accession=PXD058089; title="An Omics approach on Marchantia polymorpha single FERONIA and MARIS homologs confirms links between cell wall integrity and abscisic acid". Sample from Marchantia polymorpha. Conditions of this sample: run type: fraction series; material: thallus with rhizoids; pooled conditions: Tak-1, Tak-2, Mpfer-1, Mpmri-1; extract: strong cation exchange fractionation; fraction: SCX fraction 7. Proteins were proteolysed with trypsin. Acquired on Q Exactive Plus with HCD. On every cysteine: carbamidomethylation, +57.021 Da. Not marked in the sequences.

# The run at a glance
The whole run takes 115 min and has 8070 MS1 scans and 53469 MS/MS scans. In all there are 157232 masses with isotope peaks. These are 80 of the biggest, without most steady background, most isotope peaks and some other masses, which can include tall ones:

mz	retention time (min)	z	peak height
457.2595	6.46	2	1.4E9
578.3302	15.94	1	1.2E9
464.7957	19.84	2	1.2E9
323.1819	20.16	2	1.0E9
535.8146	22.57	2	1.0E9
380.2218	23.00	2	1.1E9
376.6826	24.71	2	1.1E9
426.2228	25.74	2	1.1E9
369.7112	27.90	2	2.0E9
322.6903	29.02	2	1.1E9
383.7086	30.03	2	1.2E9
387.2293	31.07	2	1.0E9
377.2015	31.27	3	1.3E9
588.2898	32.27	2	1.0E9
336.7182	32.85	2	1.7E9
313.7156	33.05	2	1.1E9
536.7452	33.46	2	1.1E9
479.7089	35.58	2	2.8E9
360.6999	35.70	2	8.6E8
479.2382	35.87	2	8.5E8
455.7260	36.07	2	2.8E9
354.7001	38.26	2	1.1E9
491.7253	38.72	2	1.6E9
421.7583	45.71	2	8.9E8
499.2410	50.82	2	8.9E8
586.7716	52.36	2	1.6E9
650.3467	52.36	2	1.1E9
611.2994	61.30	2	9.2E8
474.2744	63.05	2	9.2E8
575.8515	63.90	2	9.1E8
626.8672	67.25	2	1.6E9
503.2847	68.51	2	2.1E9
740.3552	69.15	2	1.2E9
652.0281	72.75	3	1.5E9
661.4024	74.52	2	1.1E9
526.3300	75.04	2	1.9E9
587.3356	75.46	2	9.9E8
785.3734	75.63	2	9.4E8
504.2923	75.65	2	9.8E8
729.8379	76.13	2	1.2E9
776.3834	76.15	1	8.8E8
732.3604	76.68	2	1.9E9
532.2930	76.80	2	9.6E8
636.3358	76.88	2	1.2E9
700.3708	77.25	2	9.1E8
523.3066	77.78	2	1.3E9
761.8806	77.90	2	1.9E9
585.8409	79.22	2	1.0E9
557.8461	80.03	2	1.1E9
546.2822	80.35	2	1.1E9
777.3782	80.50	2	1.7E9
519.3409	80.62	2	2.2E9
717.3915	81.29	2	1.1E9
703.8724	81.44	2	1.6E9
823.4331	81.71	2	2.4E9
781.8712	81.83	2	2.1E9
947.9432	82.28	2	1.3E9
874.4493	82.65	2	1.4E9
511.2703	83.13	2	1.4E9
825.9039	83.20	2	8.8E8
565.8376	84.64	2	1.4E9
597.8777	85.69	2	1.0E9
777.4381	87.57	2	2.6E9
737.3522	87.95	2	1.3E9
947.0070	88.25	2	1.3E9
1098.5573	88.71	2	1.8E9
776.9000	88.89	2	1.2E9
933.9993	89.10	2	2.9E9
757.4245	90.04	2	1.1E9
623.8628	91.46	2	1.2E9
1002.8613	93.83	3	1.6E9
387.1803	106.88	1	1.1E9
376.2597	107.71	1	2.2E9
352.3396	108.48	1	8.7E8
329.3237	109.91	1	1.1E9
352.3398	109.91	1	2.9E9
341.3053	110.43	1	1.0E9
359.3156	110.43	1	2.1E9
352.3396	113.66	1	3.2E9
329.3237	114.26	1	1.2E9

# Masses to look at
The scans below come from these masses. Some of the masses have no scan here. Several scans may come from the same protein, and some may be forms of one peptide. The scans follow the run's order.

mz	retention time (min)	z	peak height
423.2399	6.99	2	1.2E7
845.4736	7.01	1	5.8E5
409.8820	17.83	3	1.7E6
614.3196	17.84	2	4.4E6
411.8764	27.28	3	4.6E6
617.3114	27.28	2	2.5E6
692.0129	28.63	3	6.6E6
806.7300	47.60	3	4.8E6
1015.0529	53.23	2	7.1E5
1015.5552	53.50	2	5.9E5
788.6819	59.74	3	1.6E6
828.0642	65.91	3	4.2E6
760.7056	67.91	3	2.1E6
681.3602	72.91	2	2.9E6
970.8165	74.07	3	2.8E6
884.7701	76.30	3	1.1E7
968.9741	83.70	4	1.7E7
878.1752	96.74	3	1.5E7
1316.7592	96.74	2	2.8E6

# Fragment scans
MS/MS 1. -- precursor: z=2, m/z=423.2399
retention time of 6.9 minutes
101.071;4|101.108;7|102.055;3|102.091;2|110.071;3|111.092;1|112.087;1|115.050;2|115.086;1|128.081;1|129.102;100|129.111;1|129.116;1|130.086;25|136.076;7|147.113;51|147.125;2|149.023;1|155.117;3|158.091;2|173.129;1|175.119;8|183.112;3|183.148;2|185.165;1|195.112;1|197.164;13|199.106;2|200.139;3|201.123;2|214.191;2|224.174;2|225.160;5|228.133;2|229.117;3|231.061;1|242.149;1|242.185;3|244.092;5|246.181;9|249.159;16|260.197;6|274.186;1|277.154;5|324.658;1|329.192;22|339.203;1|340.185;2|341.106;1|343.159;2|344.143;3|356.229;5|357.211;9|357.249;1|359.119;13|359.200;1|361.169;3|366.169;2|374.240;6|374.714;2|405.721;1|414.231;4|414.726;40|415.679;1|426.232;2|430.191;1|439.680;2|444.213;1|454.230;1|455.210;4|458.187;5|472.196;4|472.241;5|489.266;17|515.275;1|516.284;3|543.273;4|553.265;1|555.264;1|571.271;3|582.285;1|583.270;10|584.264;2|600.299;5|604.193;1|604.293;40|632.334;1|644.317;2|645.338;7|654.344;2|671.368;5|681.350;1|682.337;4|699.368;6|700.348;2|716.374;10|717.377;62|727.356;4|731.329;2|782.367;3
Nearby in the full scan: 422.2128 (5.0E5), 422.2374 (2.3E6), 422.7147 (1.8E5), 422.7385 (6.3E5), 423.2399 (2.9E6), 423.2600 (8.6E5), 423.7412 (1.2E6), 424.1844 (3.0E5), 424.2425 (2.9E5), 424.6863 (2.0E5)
Potential peptides:
1) KLDDQVK (0.99)
Protein: Eukaryotic translation initiation factor 4 gamma 2 (AXG93_2145s1300, A0A176VZX5)
Interpreted peaks: 147.113 is y1, 246.181 is y2, 374.240 is y3, 489.266 is y4, 604.293 is y5, 717.377 is y6, 242.185 is b2, 357.211 is b3, 472.241 is b4, 600.299 is b5, 699.368 is b6, 129.102 is y1-H2O, 130.086 is y1-NH3, 356.229 is y3-H2O, 700.348 is y6-NH3, 224.174 is b2-H2O, 225.160 is b2-NH3, 339.203 is b3-H2O, 340.185 is b3-NH3, 454.230 is b4-H2O, 455.210 is b4-NH3, 582.285 is b5-H2O, 583.270 is b5-NH3, 681.350 is b6-H2O, 682.337 is b6-NH3, 101.108 is a1, 214.191 is a2, 671.368 is a6, 414.231 is parent-H2O²⁺, 414.726 is parent-NH3²⁺, 200.139 is internal QV-CO, 201.123 is internal LD-CO, 228.133 is internal QV, 229.117 is internal LD, 231.061 is internal DD, 244.092 is internal DQ, 343.159 is internal DQV, 344.143 is internal LDD, 359.119 is internal DDQ, 458.187 is internal DDQV, 101.071 is Imm-Q

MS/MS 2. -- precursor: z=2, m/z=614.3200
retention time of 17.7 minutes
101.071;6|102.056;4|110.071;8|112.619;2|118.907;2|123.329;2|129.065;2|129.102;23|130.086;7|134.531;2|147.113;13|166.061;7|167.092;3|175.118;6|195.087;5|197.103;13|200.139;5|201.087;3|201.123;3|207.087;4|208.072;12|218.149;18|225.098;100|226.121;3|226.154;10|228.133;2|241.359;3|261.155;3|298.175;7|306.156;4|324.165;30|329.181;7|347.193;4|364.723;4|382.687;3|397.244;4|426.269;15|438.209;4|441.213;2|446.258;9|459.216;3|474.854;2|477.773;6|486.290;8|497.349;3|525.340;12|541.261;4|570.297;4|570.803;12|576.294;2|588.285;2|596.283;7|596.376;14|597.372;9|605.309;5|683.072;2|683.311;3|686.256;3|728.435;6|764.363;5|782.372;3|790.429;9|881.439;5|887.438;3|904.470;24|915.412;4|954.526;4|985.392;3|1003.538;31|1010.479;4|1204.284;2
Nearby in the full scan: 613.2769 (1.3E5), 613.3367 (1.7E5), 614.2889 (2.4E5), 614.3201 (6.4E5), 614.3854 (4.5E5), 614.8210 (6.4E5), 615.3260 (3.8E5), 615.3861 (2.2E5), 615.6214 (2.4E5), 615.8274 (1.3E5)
Potential peptides:
1) SHVNGTSVVEAK (0.99)
Protein: Eukaryotic translation initiation factor 4 gamma 2 (AXG93_2145s1300, A0A176VZX5)
Interpreted peaks: 147.113 is y1, 218.149 is y2, 347.193 is y3, 446.258 is y4, 790.429 is y8, 904.470 is y9, 1003.538 is y10, 570.803 is y11²⁺, 225.098 is b2, 324.165 is b3, 438.209 is b4, 596.283 is b6, 683.311 is b7, 782.372 is b8, 881.439 is b9, 1010.479 is b10, 541.261 is b11²⁺, 129.102 is y1-H2O, 130.086 is y1-NH3, 200.139 is y2-H2O, 201.123 is y2-NH3, 329.181 is y3-H2O, 887.438 is y9-NH3, 207.087 is b2-H2O, 306.156 is b3-H2O, 764.363 is b8-H2O, 382.687 is b8-H2O²⁺, 197.103 is a2, 605.309 is parent-H2O²⁺, 201.087 is internal EA, 102.056 is Imm-E, 110.071 is Imm-H

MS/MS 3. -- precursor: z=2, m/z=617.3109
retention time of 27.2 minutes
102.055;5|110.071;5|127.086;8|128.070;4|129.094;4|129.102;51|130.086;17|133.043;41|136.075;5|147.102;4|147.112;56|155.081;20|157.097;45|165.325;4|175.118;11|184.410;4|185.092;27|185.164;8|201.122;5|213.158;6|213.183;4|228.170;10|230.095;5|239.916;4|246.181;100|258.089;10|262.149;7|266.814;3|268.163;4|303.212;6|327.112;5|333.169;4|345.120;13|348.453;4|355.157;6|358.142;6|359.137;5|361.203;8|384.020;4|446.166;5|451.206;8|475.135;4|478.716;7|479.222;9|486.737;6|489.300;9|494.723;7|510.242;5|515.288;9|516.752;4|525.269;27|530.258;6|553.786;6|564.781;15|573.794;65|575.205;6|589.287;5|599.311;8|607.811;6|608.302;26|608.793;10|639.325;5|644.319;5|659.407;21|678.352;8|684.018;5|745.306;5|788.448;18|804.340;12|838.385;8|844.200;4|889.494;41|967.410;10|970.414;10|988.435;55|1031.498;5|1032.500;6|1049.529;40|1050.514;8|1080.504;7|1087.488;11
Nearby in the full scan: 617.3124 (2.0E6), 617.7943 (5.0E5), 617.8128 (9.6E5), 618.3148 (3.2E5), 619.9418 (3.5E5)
Potential peptides:
1) SPCTEGLKDVK (0.99)
Protein: Eukaryotic translation initiation factor 4 gamma 2 (AXG93_2145s1300, A0A176VZX5)
Interpreted peaks: 147.112 is y1, 246.181 is y2, 361.203 is y3, 489.300 is y4, 659.407 is y6, 788.448 is y7, 889.494 is y8, 1049.529 is y9, 525.269 is y9²⁺, 573.794 is y10²⁺, 185.092 is b2, 345.120 is b3, 446.166 is b4, 575.205 is b5, 745.306 is b7, 988.435 is b9, 494.723 is b9²⁺, 1087.488 is b10, 129.102 is y1-H2O, 130.086 is y1-NH3, 228.170 is y2-H2O, 1032.500 is y9-NH3, 516.752 is y9-NH3²⁺, 564.781 is y10-H2O²⁺, 327.112 is b3-H2O, 970.414 is b9-H2O, 157.097 is a2, 608.302 is parent-H2O²⁺, 608.793 is parent-NH3²⁺, 230.095 is internal PC-CO, 258.089 is internal PC, 359.137 is internal PCT, 102.055 is Imm-E, 133.043 is Imm-C(cam)

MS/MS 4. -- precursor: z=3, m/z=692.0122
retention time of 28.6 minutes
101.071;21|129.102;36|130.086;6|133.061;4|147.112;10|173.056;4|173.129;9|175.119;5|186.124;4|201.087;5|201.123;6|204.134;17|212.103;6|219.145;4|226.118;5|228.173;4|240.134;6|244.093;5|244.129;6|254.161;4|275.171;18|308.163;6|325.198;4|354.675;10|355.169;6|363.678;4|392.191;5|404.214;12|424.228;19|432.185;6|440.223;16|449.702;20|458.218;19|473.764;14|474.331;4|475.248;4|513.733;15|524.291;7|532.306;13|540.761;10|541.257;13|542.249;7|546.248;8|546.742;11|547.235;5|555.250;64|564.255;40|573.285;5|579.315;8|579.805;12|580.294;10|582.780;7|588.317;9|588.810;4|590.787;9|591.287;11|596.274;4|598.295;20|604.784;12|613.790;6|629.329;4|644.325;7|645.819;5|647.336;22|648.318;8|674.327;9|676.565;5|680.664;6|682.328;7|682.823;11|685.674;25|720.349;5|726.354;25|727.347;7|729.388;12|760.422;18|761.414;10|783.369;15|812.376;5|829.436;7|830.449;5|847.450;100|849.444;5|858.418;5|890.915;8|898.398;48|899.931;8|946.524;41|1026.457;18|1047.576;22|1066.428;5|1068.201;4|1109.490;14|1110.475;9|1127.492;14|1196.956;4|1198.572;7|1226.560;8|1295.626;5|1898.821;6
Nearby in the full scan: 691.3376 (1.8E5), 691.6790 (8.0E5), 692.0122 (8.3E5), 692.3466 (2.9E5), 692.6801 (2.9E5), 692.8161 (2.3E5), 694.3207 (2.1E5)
Potential peptides:
1) RPADGTQGDQTVSIDKEAGK selected as M+1 (0.99)
Protein: Eukaryotic translation initiation factor 4 gamma 2 (AXG93_2145s1300, A0A176VZX5)
Interpreted peaks: 147.112 is y1, 204.134 is y2, 275.171 is y3, 404.214 is y4, 532.306 is y5, 647.336 is y6, 760.422 is y7, 847.450 is y8, 424.228 is y8²⁺, 946.524 is y9, 473.764 is y9²⁺, 1047.576 is y10, 524.291 is y10²⁺, 588.317 is y11²⁺, 254.161 is b2, 325.198 is b3, 440.223 is b4, 598.295 is b6, 726.354 is b7, 363.678 is b7²⁺, 783.369 is b8, 392.191 is b8²⁺, 898.398 is b9, 449.702 is b9²⁺, 1026.457 is b10, 513.733 is b10²⁺, 1127.492 is b11, 564.255 is b11²⁺, 1226.560 is b12, 613.790 is b12²⁺, 899.931 is b17²⁺, 129.102 is y1-H2O, 130.086 is y1-NH3, 186.124 is y2-H2O, 629.329 is y6-H2O, 829.436 is y8-H2O, 579.315 is y11-H2O²⁺, 579.805 is y11-NH3²⁺, 212.103 is b4-NH3²⁺, 354.675 is b7-H2O²⁺, 355.169 is b7-NH3²⁺, 1109.490 is b11-H2O, 1110.475 is b11-NH3, 555.250 is b11-H2O²⁺, 604.784 is b12-H2O²⁺, 890.915 is b17-H2O²⁺, 1198.572 is a12, 685.674 is parent-H2O³⁺, 173.056 is internal DG, 173.129 is internal TV-CO, 201.087 is internal EA, 201.123 is internal TV, 244.093 is internal DQ, 244.129 is internal DK, 101.071 is Imm-Q

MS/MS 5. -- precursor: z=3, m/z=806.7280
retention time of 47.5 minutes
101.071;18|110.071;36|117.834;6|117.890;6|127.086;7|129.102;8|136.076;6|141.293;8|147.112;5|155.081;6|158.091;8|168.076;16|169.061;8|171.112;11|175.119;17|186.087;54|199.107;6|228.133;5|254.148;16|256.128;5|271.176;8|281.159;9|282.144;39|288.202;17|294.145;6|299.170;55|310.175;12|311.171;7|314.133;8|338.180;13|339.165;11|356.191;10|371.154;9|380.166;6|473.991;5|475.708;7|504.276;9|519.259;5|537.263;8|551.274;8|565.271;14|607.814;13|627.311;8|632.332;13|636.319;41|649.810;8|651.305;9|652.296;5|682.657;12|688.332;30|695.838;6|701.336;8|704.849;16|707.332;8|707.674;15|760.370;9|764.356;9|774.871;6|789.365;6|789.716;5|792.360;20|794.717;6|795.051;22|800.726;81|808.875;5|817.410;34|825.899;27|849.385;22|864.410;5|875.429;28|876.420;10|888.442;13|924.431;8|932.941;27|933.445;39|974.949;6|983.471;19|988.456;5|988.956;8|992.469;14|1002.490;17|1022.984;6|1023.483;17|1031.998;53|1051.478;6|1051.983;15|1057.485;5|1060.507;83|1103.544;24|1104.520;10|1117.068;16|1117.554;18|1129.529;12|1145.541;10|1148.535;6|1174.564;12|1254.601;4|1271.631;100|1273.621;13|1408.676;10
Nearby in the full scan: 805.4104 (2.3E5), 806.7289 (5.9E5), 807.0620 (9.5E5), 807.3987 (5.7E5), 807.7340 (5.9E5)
Potential peptides:
1) QGLGPTDVNQHPATNAGQQSEIR (0.99)
Protein: Eukaryotic translation initiation factor 4 gamma 2 (AXG93_2145s1300, A0A176VZX5)
Interpreted peaks: 175.119 is y1, 288.202 is y2, 504.276 is y4, 632.332 is y5, 817.410 is y7, 888.442 is y8, 1002.490 is y9, 1103.544 is y10, 1174.564 is y11, 1271.631 is y12, 636.319 is y12²⁺, 1408.676 is y13, 704.849 is y13²⁺, 825.899 is y15²⁺, 875.429 is y16²⁺, 932.941 is y17²⁺, 983.471 is y18²⁺, 1031.998 is y19²⁺, 1060.507 is y20²⁺, 1145.541 is y22²⁺, 186.087 is b2, 299.170 is b3, 356.191 is b4, 1254.601 is y12-NH3, 627.311 is y12-H2O²⁺, 695.838 is y13-H2O²⁺, 760.370 is y14-NH3²⁺, 924.431 is y17-NH3²⁺, 974.949 is y18-NH3²⁺, 1022.984 is y19-H2O²⁺, 1023.483 is y19-NH3²⁺, 1051.983 is y20-NH3²⁺, 168.076 is b2-H2O, 169.061 is b2-NH3, 281.159 is b3-H2O, 282.144 is b3-NH3, 338.180 is b4-H2O, 339.165 is b4-NH3, 537.263 is b6-NH3, 651.305 is b7-H2O, 652.296 is b7-NH3, 864.410 is b9-H2O, 992.469 is b10-H2O, 1129.529 is b11-H2O, 565.271 is b11-H2O²⁺, 649.810 is b13-NH3²⁺, 1057.485 is b21-NH3²⁺, 101.071 is a1, 158.091 is a2, 271.176 is a3, 800.726 is parent-H2O³⁺, 127.086 is internal GP-CO, 155.081 is internal GP, 171.112 is internal GL, 199.107 is internal PT, 228.133 is internal GLG, 256.128 is internal GPT, 314.133 is internal PTD, 371.154 is internal GPTD, 380.166 is internal NQH, 110.071 is Imm-H, 933.445 is y17²⁺ 13C

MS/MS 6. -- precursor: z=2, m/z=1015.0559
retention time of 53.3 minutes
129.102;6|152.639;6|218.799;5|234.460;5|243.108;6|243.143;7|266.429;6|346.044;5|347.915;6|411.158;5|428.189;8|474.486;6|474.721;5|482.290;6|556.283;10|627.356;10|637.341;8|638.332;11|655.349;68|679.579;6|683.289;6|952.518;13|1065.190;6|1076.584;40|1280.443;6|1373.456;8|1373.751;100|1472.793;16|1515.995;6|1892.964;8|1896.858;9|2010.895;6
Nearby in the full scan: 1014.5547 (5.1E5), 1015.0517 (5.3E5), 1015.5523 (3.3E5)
Potential peptides:
1) GNAANKVPTVPTGPPPGQVAR selected as M+1 (0.90)
Protein: Eukaryotic translation initiation factor 4 gamma 2 (AXG93_2145s1300, A0A176VZX5)
Interpreted peaks: 627.356 is y6, 1076.584 is y11, 1373.751 is y14, 243.108 is b3, 428.189 is b5, 556.283 is b6, 655.349 is b7, 952.518 is b10, 411.158 is b5-NH3, 637.341 is b7-H2O, 243.143 is internal NK

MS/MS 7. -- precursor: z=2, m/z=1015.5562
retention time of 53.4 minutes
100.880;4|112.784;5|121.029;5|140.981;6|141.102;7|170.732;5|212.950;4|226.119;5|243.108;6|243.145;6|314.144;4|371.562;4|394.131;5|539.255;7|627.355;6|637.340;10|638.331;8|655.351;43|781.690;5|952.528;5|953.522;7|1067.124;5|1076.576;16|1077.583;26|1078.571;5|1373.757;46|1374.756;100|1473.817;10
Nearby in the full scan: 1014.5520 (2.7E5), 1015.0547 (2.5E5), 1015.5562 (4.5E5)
Potential peptides:
1) GNAANKVPTVPTGPPPGQVAR selected as M+2 (0.90)
Protein: Eukaryotic translation initiation factor 4 gamma 2 (AXG93_2145s1300, A0A176VZX5)
Interpreted peaks: 627.355 is y6, 1076.576 is y11, 1373.757 is y14, 243.108 is b3, 314.144 is b4, 655.351 is b7, 952.528 is b10, 539.255 is b6-NH3, 637.340 is b7-H2O, 638.331 is b7-NH3, 243.145 is internal NK, 1077.583 is y11 13C, 1374.756 is y14 13C

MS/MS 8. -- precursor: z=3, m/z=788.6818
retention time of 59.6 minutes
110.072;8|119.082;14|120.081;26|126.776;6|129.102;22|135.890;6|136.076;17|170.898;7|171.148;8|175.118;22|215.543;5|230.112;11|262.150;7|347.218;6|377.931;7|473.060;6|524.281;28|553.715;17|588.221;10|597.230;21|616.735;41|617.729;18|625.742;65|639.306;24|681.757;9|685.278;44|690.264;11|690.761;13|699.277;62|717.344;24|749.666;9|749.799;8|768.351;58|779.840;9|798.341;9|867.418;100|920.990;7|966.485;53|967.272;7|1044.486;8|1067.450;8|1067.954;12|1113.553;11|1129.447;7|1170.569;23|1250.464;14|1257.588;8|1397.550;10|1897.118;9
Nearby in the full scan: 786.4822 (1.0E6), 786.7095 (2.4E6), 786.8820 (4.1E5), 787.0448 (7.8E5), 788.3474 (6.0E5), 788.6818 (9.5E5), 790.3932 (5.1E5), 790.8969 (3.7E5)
Potential peptides:
1) TQDGHHNSDNSGFVVEDYVSR selected as M+1 (0.99)
Protein: Eukaryotic translation initiation factor 4 gamma 2 (AXG93_2145s1300, A0A176VZX5)
Interpreted peaks: 175.118 is y1, 262.150 is y2, 524.281 is y4, 639.306 is y5, 768.351 is y6, 867.418 is y7, 966.485 is y8, 1113.553 is y9, 1170.569 is y10, 1257.588 is y11, 1067.450 is y19²⁺, 230.112 is b2, 553.715 is b10²⁺, 597.230 is b11²⁺, 1250.464 is b12, 625.742 is b12²⁺, 1397.550 is b13, 699.277 is b13²⁺, 798.341 is b15²⁺, 588.221 is b11-H2O²⁺, 616.735 is b12-H2O²⁺, 690.264 is b13-H2O²⁺, 690.761 is b13-NH3²⁺, 110.072 is Imm-H, 120.081 is Imm-F, 136.076 is Imm-Y, 1067.954 is y19²⁺ 13C

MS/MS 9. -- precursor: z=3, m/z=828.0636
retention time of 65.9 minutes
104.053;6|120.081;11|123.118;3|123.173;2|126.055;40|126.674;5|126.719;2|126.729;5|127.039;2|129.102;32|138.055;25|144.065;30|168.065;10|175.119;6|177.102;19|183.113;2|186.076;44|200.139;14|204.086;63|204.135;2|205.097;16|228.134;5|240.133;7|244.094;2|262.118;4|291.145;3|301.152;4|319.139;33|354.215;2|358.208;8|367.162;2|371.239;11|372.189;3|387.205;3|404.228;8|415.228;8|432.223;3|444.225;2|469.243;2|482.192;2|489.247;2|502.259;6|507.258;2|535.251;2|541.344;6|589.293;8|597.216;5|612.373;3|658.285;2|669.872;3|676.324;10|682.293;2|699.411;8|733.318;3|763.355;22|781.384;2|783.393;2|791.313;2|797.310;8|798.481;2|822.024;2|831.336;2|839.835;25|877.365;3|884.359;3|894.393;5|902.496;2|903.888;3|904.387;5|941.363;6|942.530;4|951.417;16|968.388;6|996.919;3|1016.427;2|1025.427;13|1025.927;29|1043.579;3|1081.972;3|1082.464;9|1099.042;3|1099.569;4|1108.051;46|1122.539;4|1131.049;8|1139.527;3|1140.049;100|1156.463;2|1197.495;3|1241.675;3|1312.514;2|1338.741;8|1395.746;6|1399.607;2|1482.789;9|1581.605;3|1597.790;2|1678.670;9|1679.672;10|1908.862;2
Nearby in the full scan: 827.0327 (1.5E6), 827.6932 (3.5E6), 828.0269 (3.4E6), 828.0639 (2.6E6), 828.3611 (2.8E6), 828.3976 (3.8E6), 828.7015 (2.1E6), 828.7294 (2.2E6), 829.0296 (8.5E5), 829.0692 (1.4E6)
Potential peptides:
1) KGDSFM(+15.99)DSGPPTTGSVSAGLPVR, carrying O-linked sugar of composition HexNAc1 (+203.079 Da) at an undetermined site (0.90)
Protein: Eukaryotic translation initiation factor 4 gamma 2 (AXG93_2145s1300, A0A176VZX5)
Interpreted peaks: 175.119 is y1, 371.239 is y3, 541.344 is y5, 612.373 is y6, 699.411 is y7, 798.481 is y8, 942.530 is y10, 1043.579 is y11, 1241.675 is y13, 1338.741 is y14, 669.872 is y14²⁺, 1395.746 is y15, 1482.789 is y16, 301.152 is b3, 535.251 is b5, 682.293 is b6, 797.310 is b7, 941.363 is b9, 1908.862 is b20, 354.215 is y3-NH3, 877.365 is b9-CH4SO, 507.258 is a5, 138.055 is oxonium HexNAc fragment, 144.065 is oxonium HexNAc fragment, 168.065 is oxonium HexNAc-2H2O, 186.076 is oxonium HexNAc-H2O, 204.086 is oxonium HexNAc, 1140.049 is Y0²⁺, 104.053 is Imm-M, 120.081 is Imm-F

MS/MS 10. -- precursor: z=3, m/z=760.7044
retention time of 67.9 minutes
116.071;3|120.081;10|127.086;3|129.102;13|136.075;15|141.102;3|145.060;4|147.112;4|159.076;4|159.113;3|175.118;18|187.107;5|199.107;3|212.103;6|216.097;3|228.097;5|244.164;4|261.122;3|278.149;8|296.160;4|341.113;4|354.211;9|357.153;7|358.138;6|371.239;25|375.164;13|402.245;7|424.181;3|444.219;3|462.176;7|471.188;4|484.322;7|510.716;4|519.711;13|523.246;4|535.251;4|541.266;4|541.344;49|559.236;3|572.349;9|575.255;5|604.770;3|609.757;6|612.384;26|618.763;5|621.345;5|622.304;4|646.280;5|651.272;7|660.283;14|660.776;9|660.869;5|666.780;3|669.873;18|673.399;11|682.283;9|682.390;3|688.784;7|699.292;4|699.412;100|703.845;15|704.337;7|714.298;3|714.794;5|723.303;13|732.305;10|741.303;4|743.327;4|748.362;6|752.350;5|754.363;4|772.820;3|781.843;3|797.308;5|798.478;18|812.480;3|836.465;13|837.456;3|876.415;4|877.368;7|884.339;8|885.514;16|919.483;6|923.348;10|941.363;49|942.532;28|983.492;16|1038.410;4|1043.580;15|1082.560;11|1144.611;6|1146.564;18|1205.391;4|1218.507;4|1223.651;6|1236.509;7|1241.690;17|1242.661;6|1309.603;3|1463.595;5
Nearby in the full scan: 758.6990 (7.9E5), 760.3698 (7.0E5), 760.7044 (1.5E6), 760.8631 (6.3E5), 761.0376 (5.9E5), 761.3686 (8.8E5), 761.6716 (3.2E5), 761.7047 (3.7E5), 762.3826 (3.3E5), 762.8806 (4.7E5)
Potential peptides:
1) KGDSFM(+15.99)DSGPPTTGSVSAGLPVR selected as M+1 (0.99)
Protein: Eukaryotic translation initiation factor 4 gamma 2 (AXG93_2145s1300, A0A176VZX5)
Interpreted peaks: 175.118 is y1, 371.239 is y3, 484.322 is y4, 541.344 is y5, 612.384 is y6, 699.412 is y7, 798.478 is y8, 885.514 is y9, 942.532 is y10, 1043.580 is y11, 1144.611 is y12, 1241.690 is y13, 621.345 is y13²⁺, 669.873 is y14²⁺, 535.251 is b5, 682.283 is b6, 797.308 is b7, 884.339 is b8, 941.363 is b9, 471.188 is b9²⁺, 1038.410 is b10, 519.711 is b10²⁺, 1236.509 is b12, 618.763 is b12²⁺, 741.303 is b15²⁺, 354.211 is y3-NH3, 682.390 is y7-NH3, 1223.651 is y13-H2O, 660.869 is y14-H2O²⁺, 877.368 is b9-CH4SO, 923.348 is b9-H2O, 462.176 is b9-H2O²⁺, 510.716 is b10-H2O²⁺, 559.236 is b11-H2O²⁺, 1218.507 is b12-H2O, 609.757 is b12-H2O²⁺, 660.283 is b13-H2O²⁺, 660.776 is b13-NH3²⁺, 688.784 is b14-H2O²⁺, 1463.595 is b15-H2O, 732.305 is b15-H2O²⁺, 781.843 is b16-H2O²⁺, 754.363 is parent-H2O³⁺, 145.060 is internal SG, 159.076 is internal TG, 159.113 is internal SV-CO, 187.107 is internal SV, 199.107 is internal PT, 216.097 is internal SAG, 278.149 is internal PPT-H2O, 296.160 is internal PPT, 120.081 is Imm-F

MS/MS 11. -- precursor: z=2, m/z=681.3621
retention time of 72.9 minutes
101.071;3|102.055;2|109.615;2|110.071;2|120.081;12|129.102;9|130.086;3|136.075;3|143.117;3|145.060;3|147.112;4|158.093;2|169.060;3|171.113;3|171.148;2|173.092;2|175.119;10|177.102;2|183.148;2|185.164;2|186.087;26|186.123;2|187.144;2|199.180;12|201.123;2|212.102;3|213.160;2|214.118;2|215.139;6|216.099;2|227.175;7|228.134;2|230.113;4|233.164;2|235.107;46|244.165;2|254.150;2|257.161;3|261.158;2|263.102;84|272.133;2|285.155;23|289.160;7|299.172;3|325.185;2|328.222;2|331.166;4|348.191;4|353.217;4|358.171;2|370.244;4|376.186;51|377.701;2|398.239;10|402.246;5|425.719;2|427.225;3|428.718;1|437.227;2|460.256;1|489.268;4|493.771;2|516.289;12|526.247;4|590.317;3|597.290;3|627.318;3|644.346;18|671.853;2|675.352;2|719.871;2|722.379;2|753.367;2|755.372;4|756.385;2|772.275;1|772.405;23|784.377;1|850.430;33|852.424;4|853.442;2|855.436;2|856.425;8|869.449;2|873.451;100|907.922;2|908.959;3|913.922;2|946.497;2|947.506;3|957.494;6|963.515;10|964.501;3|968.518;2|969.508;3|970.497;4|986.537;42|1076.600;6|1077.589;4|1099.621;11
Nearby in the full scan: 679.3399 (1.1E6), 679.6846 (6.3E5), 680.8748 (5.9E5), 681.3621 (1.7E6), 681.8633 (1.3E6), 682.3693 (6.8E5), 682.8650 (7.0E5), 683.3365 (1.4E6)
Potential peptides:
1) DFLITQQNLNR (0.99)
Protein: Eukaryotic translation initiation factor 4 gamma 2 (AXG93_2145s1300, A0A176VZX5)
Interpreted peaks: 175.119 is y1, 289.160 is y2, 402.246 is y3, 516.289 is y4, 644.346 is y5, 772.405 is y6, 873.451 is y7, 437.227 is y7²⁺, 986.537 is y8, 493.771 is y8²⁺, 1099.621 is y9, 263.102 is b2, 376.186 is b3, 489.268 is b4, 590.317 is b5, 158.093 is y1-NH3, 272.133 is y2-NH3, 627.318 is y5-NH3, 755.372 is y6-NH3, 855.436 is y7-H2O, 856.425 is y7-NH3, 428.718 is y7-NH3²⁺, 968.518 is y8-H2O, 969.508 is y8-NH3, 235.107 is a2, 348.191 is a3, 187.144 is internal IT-CO, 199.180 is internal LI-CO, 212.102 is internal TQ-H2O, 215.139 is internal IT, 227.175 is internal LI, 228.134 is internal NL, 230.113 is internal TQ, 233.164 is internal FL-CO, 261.158 is internal FL, 328.222 is internal LIT, 358.171 is internal TQQ, 101.071 is Imm-Q, 120.081 is Imm-F

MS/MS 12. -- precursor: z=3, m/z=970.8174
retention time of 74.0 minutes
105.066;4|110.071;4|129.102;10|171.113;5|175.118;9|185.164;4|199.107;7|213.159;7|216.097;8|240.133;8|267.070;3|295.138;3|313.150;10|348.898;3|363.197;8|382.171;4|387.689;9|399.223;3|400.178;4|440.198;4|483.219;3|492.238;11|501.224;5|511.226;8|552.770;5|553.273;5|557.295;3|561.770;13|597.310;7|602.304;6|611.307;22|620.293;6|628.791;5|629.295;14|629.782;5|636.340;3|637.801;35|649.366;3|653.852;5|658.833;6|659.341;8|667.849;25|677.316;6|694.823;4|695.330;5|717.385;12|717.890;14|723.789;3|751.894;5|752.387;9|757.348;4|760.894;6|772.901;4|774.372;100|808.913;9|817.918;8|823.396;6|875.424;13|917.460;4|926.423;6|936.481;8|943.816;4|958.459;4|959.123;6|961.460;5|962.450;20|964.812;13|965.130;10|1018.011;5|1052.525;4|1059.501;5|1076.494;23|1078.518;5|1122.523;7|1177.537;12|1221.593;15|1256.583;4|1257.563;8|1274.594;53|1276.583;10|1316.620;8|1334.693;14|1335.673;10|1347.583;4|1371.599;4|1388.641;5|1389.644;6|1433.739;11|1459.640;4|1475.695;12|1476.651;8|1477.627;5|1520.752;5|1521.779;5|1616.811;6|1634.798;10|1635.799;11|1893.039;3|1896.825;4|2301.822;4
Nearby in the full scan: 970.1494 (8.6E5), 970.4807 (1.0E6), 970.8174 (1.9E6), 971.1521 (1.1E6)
Potential peptides:
1) EKEAVEHIADVLVSNPTNSTPGQESTR selected as M+2 (0.95)
Protein: Eukaryotic translation initiation factor 4 gamma 2 (AXG93_2145s1300, A0A176VZX5)
Interpreted peaks: 175.118 is y1, 363.197 is y3, 492.238 is y4, 620.293 is y5, 677.316 is y6, 774.372 is y7, 387.689 is y7²⁺, 875.424 is y8, 962.450 is y9, 1076.494 is y10, 1177.537 is y11, 1274.594 is y12, 637.801 is y12²⁺, 1388.641 is y13, 694.823 is y13²⁺, 557.295 is b5, 823.396 is b7, 936.481 is b8, 1122.523 is b10, 561.770 is b10²⁺, 1221.593 is b11, 611.307 is b11²⁺, 1334.693 is b12, 667.849 is b12²⁺, 1433.739 is b13, 717.385 is b13²⁺, 760.894 is b14²⁺, 817.918 is b15²⁺, 757.348 is y7-NH3, 1256.583 is y12-H2O, 1257.563 is y12-NH3, 628.791 is y12-H2O²⁺, 629.295 is y12-NH3²⁺, 1371.599 is y13-NH3, 240.133 is b2-H2O, 552.770 is b10-H2O²⁺, 602.304 is b11-H2O²⁺, 658.833 is b12-H2O²⁺, 659.341 is b12-NH3²⁺, 751.894 is b14-H2O²⁺, 752.387 is b14-NH3²⁺, 1616.811 is b15-H2O, 808.913 is b15-H2O²⁺, 1059.501 is b20-NH3²⁺, 171.113 is internal AV, 185.164 is internal VL-CO, 199.107 is internal PT, 213.159 is internal VL, 216.097 is internal TN, 295.138 is internal NPT-H2O, 313.150 is internal NPT, 399.223 is internal IADV, 400.178 is internal SNPT, 110.071 is Imm-H, 553.273 is b10-H2O²⁺ 13C, 695.330 is y13²⁺ 13C, 717.890 is b13²⁺ 13C, 1389.644 is y13 13C

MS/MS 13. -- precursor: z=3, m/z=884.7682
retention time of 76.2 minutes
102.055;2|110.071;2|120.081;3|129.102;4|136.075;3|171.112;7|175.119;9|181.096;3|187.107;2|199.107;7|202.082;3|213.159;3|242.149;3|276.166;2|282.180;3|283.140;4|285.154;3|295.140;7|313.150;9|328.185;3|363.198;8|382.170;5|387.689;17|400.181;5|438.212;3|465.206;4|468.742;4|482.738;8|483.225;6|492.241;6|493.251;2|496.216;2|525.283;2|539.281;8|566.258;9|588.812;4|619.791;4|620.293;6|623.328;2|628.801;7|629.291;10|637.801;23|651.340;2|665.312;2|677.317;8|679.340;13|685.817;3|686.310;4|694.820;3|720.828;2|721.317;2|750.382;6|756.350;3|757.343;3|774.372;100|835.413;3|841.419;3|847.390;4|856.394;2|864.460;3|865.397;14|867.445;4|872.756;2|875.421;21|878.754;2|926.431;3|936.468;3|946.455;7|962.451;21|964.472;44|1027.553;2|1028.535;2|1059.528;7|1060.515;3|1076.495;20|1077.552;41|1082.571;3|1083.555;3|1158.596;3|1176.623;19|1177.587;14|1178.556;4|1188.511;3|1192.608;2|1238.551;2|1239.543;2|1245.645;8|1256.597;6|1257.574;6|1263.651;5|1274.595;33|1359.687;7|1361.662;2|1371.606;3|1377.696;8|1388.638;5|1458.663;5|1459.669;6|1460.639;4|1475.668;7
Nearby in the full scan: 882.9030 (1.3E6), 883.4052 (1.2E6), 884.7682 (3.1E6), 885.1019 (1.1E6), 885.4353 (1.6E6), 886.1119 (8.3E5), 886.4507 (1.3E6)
Potential peptides:
1) EAVEHIADVLVSNPTNSTPGQESTR selected as M+1 (0.99)
Protein: Eukaryotic translation initiation factor 4 gamma 2 (AXG93_2145s1300, A0A176VZX5)
Interpreted peaks: 175.119 is y1, 276.166 is y2, 363.198 is y3, 492.241 is y4, 620.293 is y5, 677.317 is y6, 774.372 is y7, 387.689 is y7²⁺, 875.421 is y8, 438.212 is y8²⁺, 962.451 is y9, 1076.495 is y10, 1274.595 is y12, 637.801 is y12²⁺, 1388.638 is y13, 694.820 is y13²⁺, 1475.668 is y14, 841.419 is y24³⁺, 566.258 is b5, 679.340 is b6, 750.382 is b7, 865.397 is b8, 964.472 is b9, 482.738 is b9²⁺, 1077.552 is b10, 539.281 is b10²⁺, 1176.623 is b11, 588.812 is b11²⁺, 1263.651 is b12, 1377.696 is b13, 757.343 is y7-NH3, 1256.597 is y12-H2O, 1257.574 is y12-NH3, 628.801 is y12-H2O²⁺, 629.291 is y12-NH3²⁺, 1371.606 is y13-NH3, 685.817 is y13-H2O²⁺, 686.310 is y13-NH3²⁺, 835.413 is y16-H2O²⁺, 847.390 is b8-H2O, 946.455 is b9-H2O, 1245.645 is b12-H2O, 623.328 is b12-H2O²⁺, 1359.687 is b13-H2O, 102.055 is a1, 651.340 is a6, 878.754 is parent-NH3³⁺, 171.112 is internal AV, 181.096 is internal PT-H2O, 187.107 is internal VS, 199.107 is internal PT, 202.082 is internal SN, 213.159 is internal VL, 283.140 is internal PGQ, 295.140 is internal NPT-H2O, 313.150 is internal NPT, 328.185 is internal DVL, 400.181 is internal SNPT, 110.071 is Imm-H

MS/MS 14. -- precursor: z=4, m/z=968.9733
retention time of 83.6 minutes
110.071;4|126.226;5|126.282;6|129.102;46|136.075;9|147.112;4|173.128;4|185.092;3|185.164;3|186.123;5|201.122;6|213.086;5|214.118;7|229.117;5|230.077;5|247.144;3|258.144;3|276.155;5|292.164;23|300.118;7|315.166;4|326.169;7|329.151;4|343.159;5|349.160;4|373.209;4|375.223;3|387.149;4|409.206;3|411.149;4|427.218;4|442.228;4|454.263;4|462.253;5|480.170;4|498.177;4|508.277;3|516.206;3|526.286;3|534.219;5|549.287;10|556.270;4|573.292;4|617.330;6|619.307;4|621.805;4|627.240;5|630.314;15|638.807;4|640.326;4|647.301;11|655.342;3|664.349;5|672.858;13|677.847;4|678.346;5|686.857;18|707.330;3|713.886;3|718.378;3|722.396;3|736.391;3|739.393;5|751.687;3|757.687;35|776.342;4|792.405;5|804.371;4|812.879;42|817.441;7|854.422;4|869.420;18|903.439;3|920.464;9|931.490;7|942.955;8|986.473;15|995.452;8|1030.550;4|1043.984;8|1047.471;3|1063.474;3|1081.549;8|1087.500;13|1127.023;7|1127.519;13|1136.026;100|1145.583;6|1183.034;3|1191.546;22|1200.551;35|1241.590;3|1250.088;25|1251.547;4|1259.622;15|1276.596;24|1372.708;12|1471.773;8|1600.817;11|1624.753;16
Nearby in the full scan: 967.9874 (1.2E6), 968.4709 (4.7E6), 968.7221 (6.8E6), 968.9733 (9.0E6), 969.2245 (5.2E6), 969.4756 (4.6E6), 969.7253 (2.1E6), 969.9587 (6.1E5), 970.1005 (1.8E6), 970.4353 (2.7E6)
Potential peptides:
1) YKPDITVNVDNLVEPSDSFLPNHPSGDQGSVSSVEK selected as M+2 (0.99)
Protein: Eukaryotic translation initiation factor 4 gamma 2 (AXG93_2145s1300, A0A176VZX5)
Interpreted peaks: 147.112 is y1, 276.155 is y2, 375.223 is y3, 462.253 is y4, 549.287 is y5, 792.405 is y8, 920.464 is y9, 1276.596 is y13, 638.807 is y13²⁺, 707.330 is y14²⁺, 1624.753 is y16, 812.879 is y16²⁺, 869.420 is y17²⁺, 942.955 is y18²⁺, 986.473 is y19²⁺, 1043.984 is y20²⁺, 1087.500 is y21²⁺, 1136.026 is y22²⁺, 757.687 is y22³⁺, 1200.551 is y23²⁺, 1250.088 is y24²⁺, 292.164 is b2, 617.330 is b5, 718.378 is b6, 817.441 is b7, 931.490 is b8, 1030.550 is b9, 1145.583 is b10, 573.292 is b10²⁺, 1259.622 is b11, 630.314 is b11²⁺, 1372.708 is b12, 686.857 is b12²⁺, 1471.773 is b13, 736.391 is b13²⁺, 1600.817 is b14, 129.102 is y1-H2O, 258.144 is y2-H2O, 903.439 is y9-NH3, 804.371 is y16-NH3²⁺, 1127.023 is y22-H2O²⁺, 1127.519 is y22-NH3²⁺, 1191.546 is y23-H2O²⁺, 621.805 is b11-NH3²⁺, 677.847 is b12-H2O²⁺, 678.346 is b12-NH3²⁺, 173.128 is internal TV-CO, 185.092 is internal PS, 186.123 is internal VN-CO, 201.122 is internal TV, 213.086 is internal PD, 214.118 is internal VN, 229.117 is internal DI, 230.077 is internal DN, 300.118 is internal PSD, 315.166 is internal TVN, 326.169 is internal PDI, 343.159 is internal DNL, 349.160 is internal PNH, 373.209 is internal VSSV, 387.149 is internal PSDS, 427.218 is internal PDIT, 442.228 is internal VDNL, 454.263 is internal KPDI, 526.286 is internal PDITV, 534.219 is internal PSDSF, 640.326 is internal PDITVN, 647.301 is internal PSDSFL, 110.071 is Imm-H, 136.075 is Imm-Y

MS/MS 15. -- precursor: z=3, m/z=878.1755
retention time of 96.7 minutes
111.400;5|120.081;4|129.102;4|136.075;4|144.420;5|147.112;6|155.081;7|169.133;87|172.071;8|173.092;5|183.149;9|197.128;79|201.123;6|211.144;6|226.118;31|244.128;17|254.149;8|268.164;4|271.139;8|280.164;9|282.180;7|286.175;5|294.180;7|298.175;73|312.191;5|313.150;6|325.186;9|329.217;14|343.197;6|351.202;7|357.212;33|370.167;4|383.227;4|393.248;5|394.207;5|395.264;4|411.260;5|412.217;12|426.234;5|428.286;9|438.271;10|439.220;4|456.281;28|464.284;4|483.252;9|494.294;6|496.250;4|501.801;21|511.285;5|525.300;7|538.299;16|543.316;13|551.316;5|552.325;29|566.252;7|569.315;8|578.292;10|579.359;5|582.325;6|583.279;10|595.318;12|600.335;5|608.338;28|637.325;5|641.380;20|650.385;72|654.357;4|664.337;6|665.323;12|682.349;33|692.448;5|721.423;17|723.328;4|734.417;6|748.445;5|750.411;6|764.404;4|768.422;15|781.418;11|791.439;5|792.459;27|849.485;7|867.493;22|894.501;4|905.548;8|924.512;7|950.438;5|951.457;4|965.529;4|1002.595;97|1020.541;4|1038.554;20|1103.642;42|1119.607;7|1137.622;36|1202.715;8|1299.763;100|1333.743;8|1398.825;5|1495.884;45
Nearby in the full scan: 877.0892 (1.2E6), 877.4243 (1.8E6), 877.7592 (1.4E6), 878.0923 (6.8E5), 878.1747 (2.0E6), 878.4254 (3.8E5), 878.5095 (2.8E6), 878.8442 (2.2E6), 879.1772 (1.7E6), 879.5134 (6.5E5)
Potential peptides:
1) ATALVSGPAVGNVPVPVTPIAIGSLGFK (0.99)
Protein: Eukaryotic translation initiation factor 4 gamma 2 (AXG93_2145s1300, A0A176VZX5)
Interpreted peaks: 147.112 is y1, 294.180 is y2, 351.202 is y3, 464.284 is y4, 551.316 is y5, 608.338 is y6, 721.423 is y7, 792.459 is y8, 905.548 is y9, 1002.595 is y10, 501.801 is y10²⁺, 1103.642 is y11, 552.325 is y11²⁺, 1202.715 is y12, 1299.763 is y13, 650.385 is y13²⁺, 1398.825 is y14, 1495.884 is y15, 748.445 is y15²⁺, 173.092 is b2, 244.128 is b3, 357.212 is b4, 456.281 is b5, 543.316 is b6, 600.335 is b7, 768.422 is b9, 867.493 is b10, 924.512 is b11, 1038.554 is b12, 1137.622 is b13, 1333.743 is b15, 129.102 is y1-H2O, 641.380 is y13-H2O²⁺, 155.081 is b2-H2O, 226.118 is b3-H2O, 438.271 is b5-H2O, 525.300 is b6-H2O, 582.325 is b7-H2O, 750.411 is b9-H2O, 849.485 is b10-H2O, 1020.541 is b12-H2O, 1119.607 is b13-H2O, 329.217 is a4, 428.286 is a5, 169.133 is internal VP-CO, 172.071 is internal GN, 183.149 is internal PI-CO, 197.128 is internal VP, 201.123 is internal VT, 211.144 is internal PI, 268.164 is internal PAV, 271.139 is internal VGN, 280.164 is internal PVT-H2O, 282.180 is internal PIA, 286.175 is internal TAL, 298.175 is internal PVT, 312.191 is internal TPI, 313.150 is internal SGPA, 325.186 is internal GPAV, 383.227 is internal TPIA, 393.248 is internal VPVP, 395.264 is internal PIAI, 411.260 is internal VTPI, 494.294 is internal PVPVT, 538.299 is internal PAVGNV, 120.081 is Imm-F

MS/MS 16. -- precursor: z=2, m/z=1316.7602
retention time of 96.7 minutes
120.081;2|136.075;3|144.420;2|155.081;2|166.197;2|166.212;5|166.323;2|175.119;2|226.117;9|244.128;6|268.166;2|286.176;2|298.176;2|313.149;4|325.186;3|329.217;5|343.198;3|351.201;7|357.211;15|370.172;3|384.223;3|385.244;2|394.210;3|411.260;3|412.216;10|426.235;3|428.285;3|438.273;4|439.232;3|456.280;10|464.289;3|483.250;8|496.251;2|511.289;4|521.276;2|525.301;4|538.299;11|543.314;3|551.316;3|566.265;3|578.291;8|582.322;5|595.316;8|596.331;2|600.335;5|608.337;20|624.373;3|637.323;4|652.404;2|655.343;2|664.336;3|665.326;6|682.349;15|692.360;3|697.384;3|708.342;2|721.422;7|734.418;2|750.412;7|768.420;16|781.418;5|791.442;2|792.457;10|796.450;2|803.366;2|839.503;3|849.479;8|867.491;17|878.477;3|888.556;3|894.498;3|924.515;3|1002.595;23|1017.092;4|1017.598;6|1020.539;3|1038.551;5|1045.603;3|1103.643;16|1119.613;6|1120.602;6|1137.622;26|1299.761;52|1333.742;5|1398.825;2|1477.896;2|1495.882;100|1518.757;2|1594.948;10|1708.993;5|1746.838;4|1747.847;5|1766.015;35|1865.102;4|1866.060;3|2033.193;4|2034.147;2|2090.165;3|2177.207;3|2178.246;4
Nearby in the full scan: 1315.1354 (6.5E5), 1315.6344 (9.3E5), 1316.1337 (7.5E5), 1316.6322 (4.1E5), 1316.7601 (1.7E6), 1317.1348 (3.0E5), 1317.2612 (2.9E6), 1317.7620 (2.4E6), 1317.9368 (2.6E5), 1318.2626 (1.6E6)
Same neutral mass as scan 15, in a different charge state and at about the same time. Recurring here: scan 15's y6, y7, y8, y10, y11, y13, y14 and y15.
Potential peptides:
1) ATALVSGPAVGNVPVPVTPIAIGSLGFK (0.99)
Protein: Eukaryotic translation initiation factor 4 gamma 2 (AXG93_2145s1300, A0A176VZX5)
Interpreted peaks: 351.201 is y3, 464.289 is y4, 551.316 is y5, 608.337 is y6, 721.422 is y7, 792.457 is y8, 1002.595 is y10, 1103.643 is y11, 1299.761 is y13, 1398.825 is y14, 1495.882 is y15, 1594.948 is y16, 1708.993 is y17, 1766.015 is y18, 1017.092 is y21²⁺, 1045.603 is y22²⁺, 2177.207 is y23, 244.128 is b3, 357.211 is b4, 456.280 is b5, 543.314 is b6, 600.335 is b7, 697.384 is b8, 768.420 is b9, 867.491 is b10, 924.515 is b11, 1038.551 is b12, 1137.622 is b13, 1333.742 is b15, 155.081 is b2-H2O, 226.117 is b3-H2O, 438.273 is b5-H2O, 525.301 is b6-H2O, 582.322 is b7-H2O, 750.412 is b9-H2O, 849.479 is b10-H2O, 1020.539 is b12-H2O, 1119.613 is b13-H2O, 1120.602 is b13-NH3, 329.217 is a4, 428.285 is a5, 268.166 is internal PAV, 286.176 is internal TAL, 298.176 is internal PVT, 313.149 is internal SGPA, 325.186 is internal GPAV, 385.244 is internal TALV, 411.260 is internal VTPI, 439.232 is internal PAVGN, 538.299 is internal PAVGNV, 120.081 is Imm-F, 1017.598 is y21²⁺ 13C

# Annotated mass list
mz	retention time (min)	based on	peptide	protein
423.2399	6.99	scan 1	KLDDQVK	Eukaryotic translation initiation factor 4 gamma 2 (A0A176VZX5)
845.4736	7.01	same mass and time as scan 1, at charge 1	KLDDQVK	Eukaryotic translation initiation factor 4 gamma 2 (A0A176VZX5)
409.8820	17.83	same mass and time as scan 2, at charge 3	SHVNGTSVVEAK	Eukaryotic translation initiation factor 4 gamma 2 (A0A176VZX5)
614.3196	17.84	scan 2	SHVNGTSVVEAK	Eukaryotic translation initiation factor 4 gamma 2 (A0A176VZX5)
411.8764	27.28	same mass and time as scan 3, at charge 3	SPCTEGLKDVK	Eukaryotic translation initiation factor 4 gamma 2 (A0A176VZX5)
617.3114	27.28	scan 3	SPCTEGLKDVK	Eukaryotic translation initiation factor 4 gamma 2 (A0A176VZX5)
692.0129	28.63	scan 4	RPADGTQGDQTVSIDKEAGK selected as M+1	Eukaryotic translation initiation factor 4 gamma 2 (A0A176VZX5)
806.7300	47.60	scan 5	QGLGPTDVNQHPATNAGQQSEIR	Eukaryotic translation initiation factor 4 gamma 2 (A0A176VZX5)
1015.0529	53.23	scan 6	GNAANKVPTVPTGPPPGQVAR selected as M+1	Eukaryotic translation initiation factor 4 gamma 2 (A0A176VZX5)
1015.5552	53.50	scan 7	GNAANKVPTVPTGPPPGQVAR selected as M+2	Eukaryotic translation initiation factor 4 gamma 2 (A0A176VZX5)
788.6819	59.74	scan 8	TQDGHHNSDNSGFVVEDYVSR selected as M+1	Eukaryotic translation initiation factor 4 gamma 2 (A0A176VZX5)
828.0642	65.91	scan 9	KGDSFM(+15.99)DSGPPTTGSVSAGLPVR with O-linked sugar of composition HexNAc1 (+203.079 Da); the site is not settled	Eukaryotic translation initiation factor 4 gamma 2 (A0A176VZX5)
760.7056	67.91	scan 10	KGDSFM(+15.99)DSGPPTTGSVSAGLPVR selected as M+1	Eukaryotic translation initiation factor 4 gamma 2 (A0A176VZX5)
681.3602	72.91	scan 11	DFLITQQNLNR	Eukaryotic translation initiation factor 4 gamma 2 (A0A176VZX5)
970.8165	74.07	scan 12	EKEAVEHIADVLVSNPTNSTPGQESTR selected as M+2	Eukaryotic translation initiation factor 4 gamma 2 (A0A176VZX5)
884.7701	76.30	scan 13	EAVEHIADVLVSNPTNSTPGQESTR selected as M+1	Eukaryotic translation initiation factor 4 gamma 2 (A0A176VZX5)
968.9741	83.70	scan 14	YKPDITVNVDNLVEPSDSFLPNHPSGDQGSVSSVEK selected as M+2	Eukaryotic translation initiation factor 4 gamma 2 (A0A176VZX5)
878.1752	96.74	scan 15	ATALVSGPAVGNVPVPVTPIAIGSLGFK	Eukaryotic translation initiation factor 4 gamma 2 (A0A176VZX5)
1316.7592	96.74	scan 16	ATALVSGPAVGNVPVPVTPIAIGSLGFK	Eukaryotic translation initiation factor 4 gamma 2 (A0A176VZX5)

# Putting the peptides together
- Scans 1, 2, 3, 4, 5, 6, 7, 8, 9, 10, 11, 12, 13, 14, 15 and 16: 13 peptides of Eukaryotic translation initiation factor 4 gamma 2 (AXG93_2145s1300, A0A176VZX5). These scans cover residues 133-155, 276-296, 547-569, 731-758, 1161-1191, 1193-1204, 1300-1326, 1349-1405, 1468-1474 and 1551-1561 of its 2629 residues.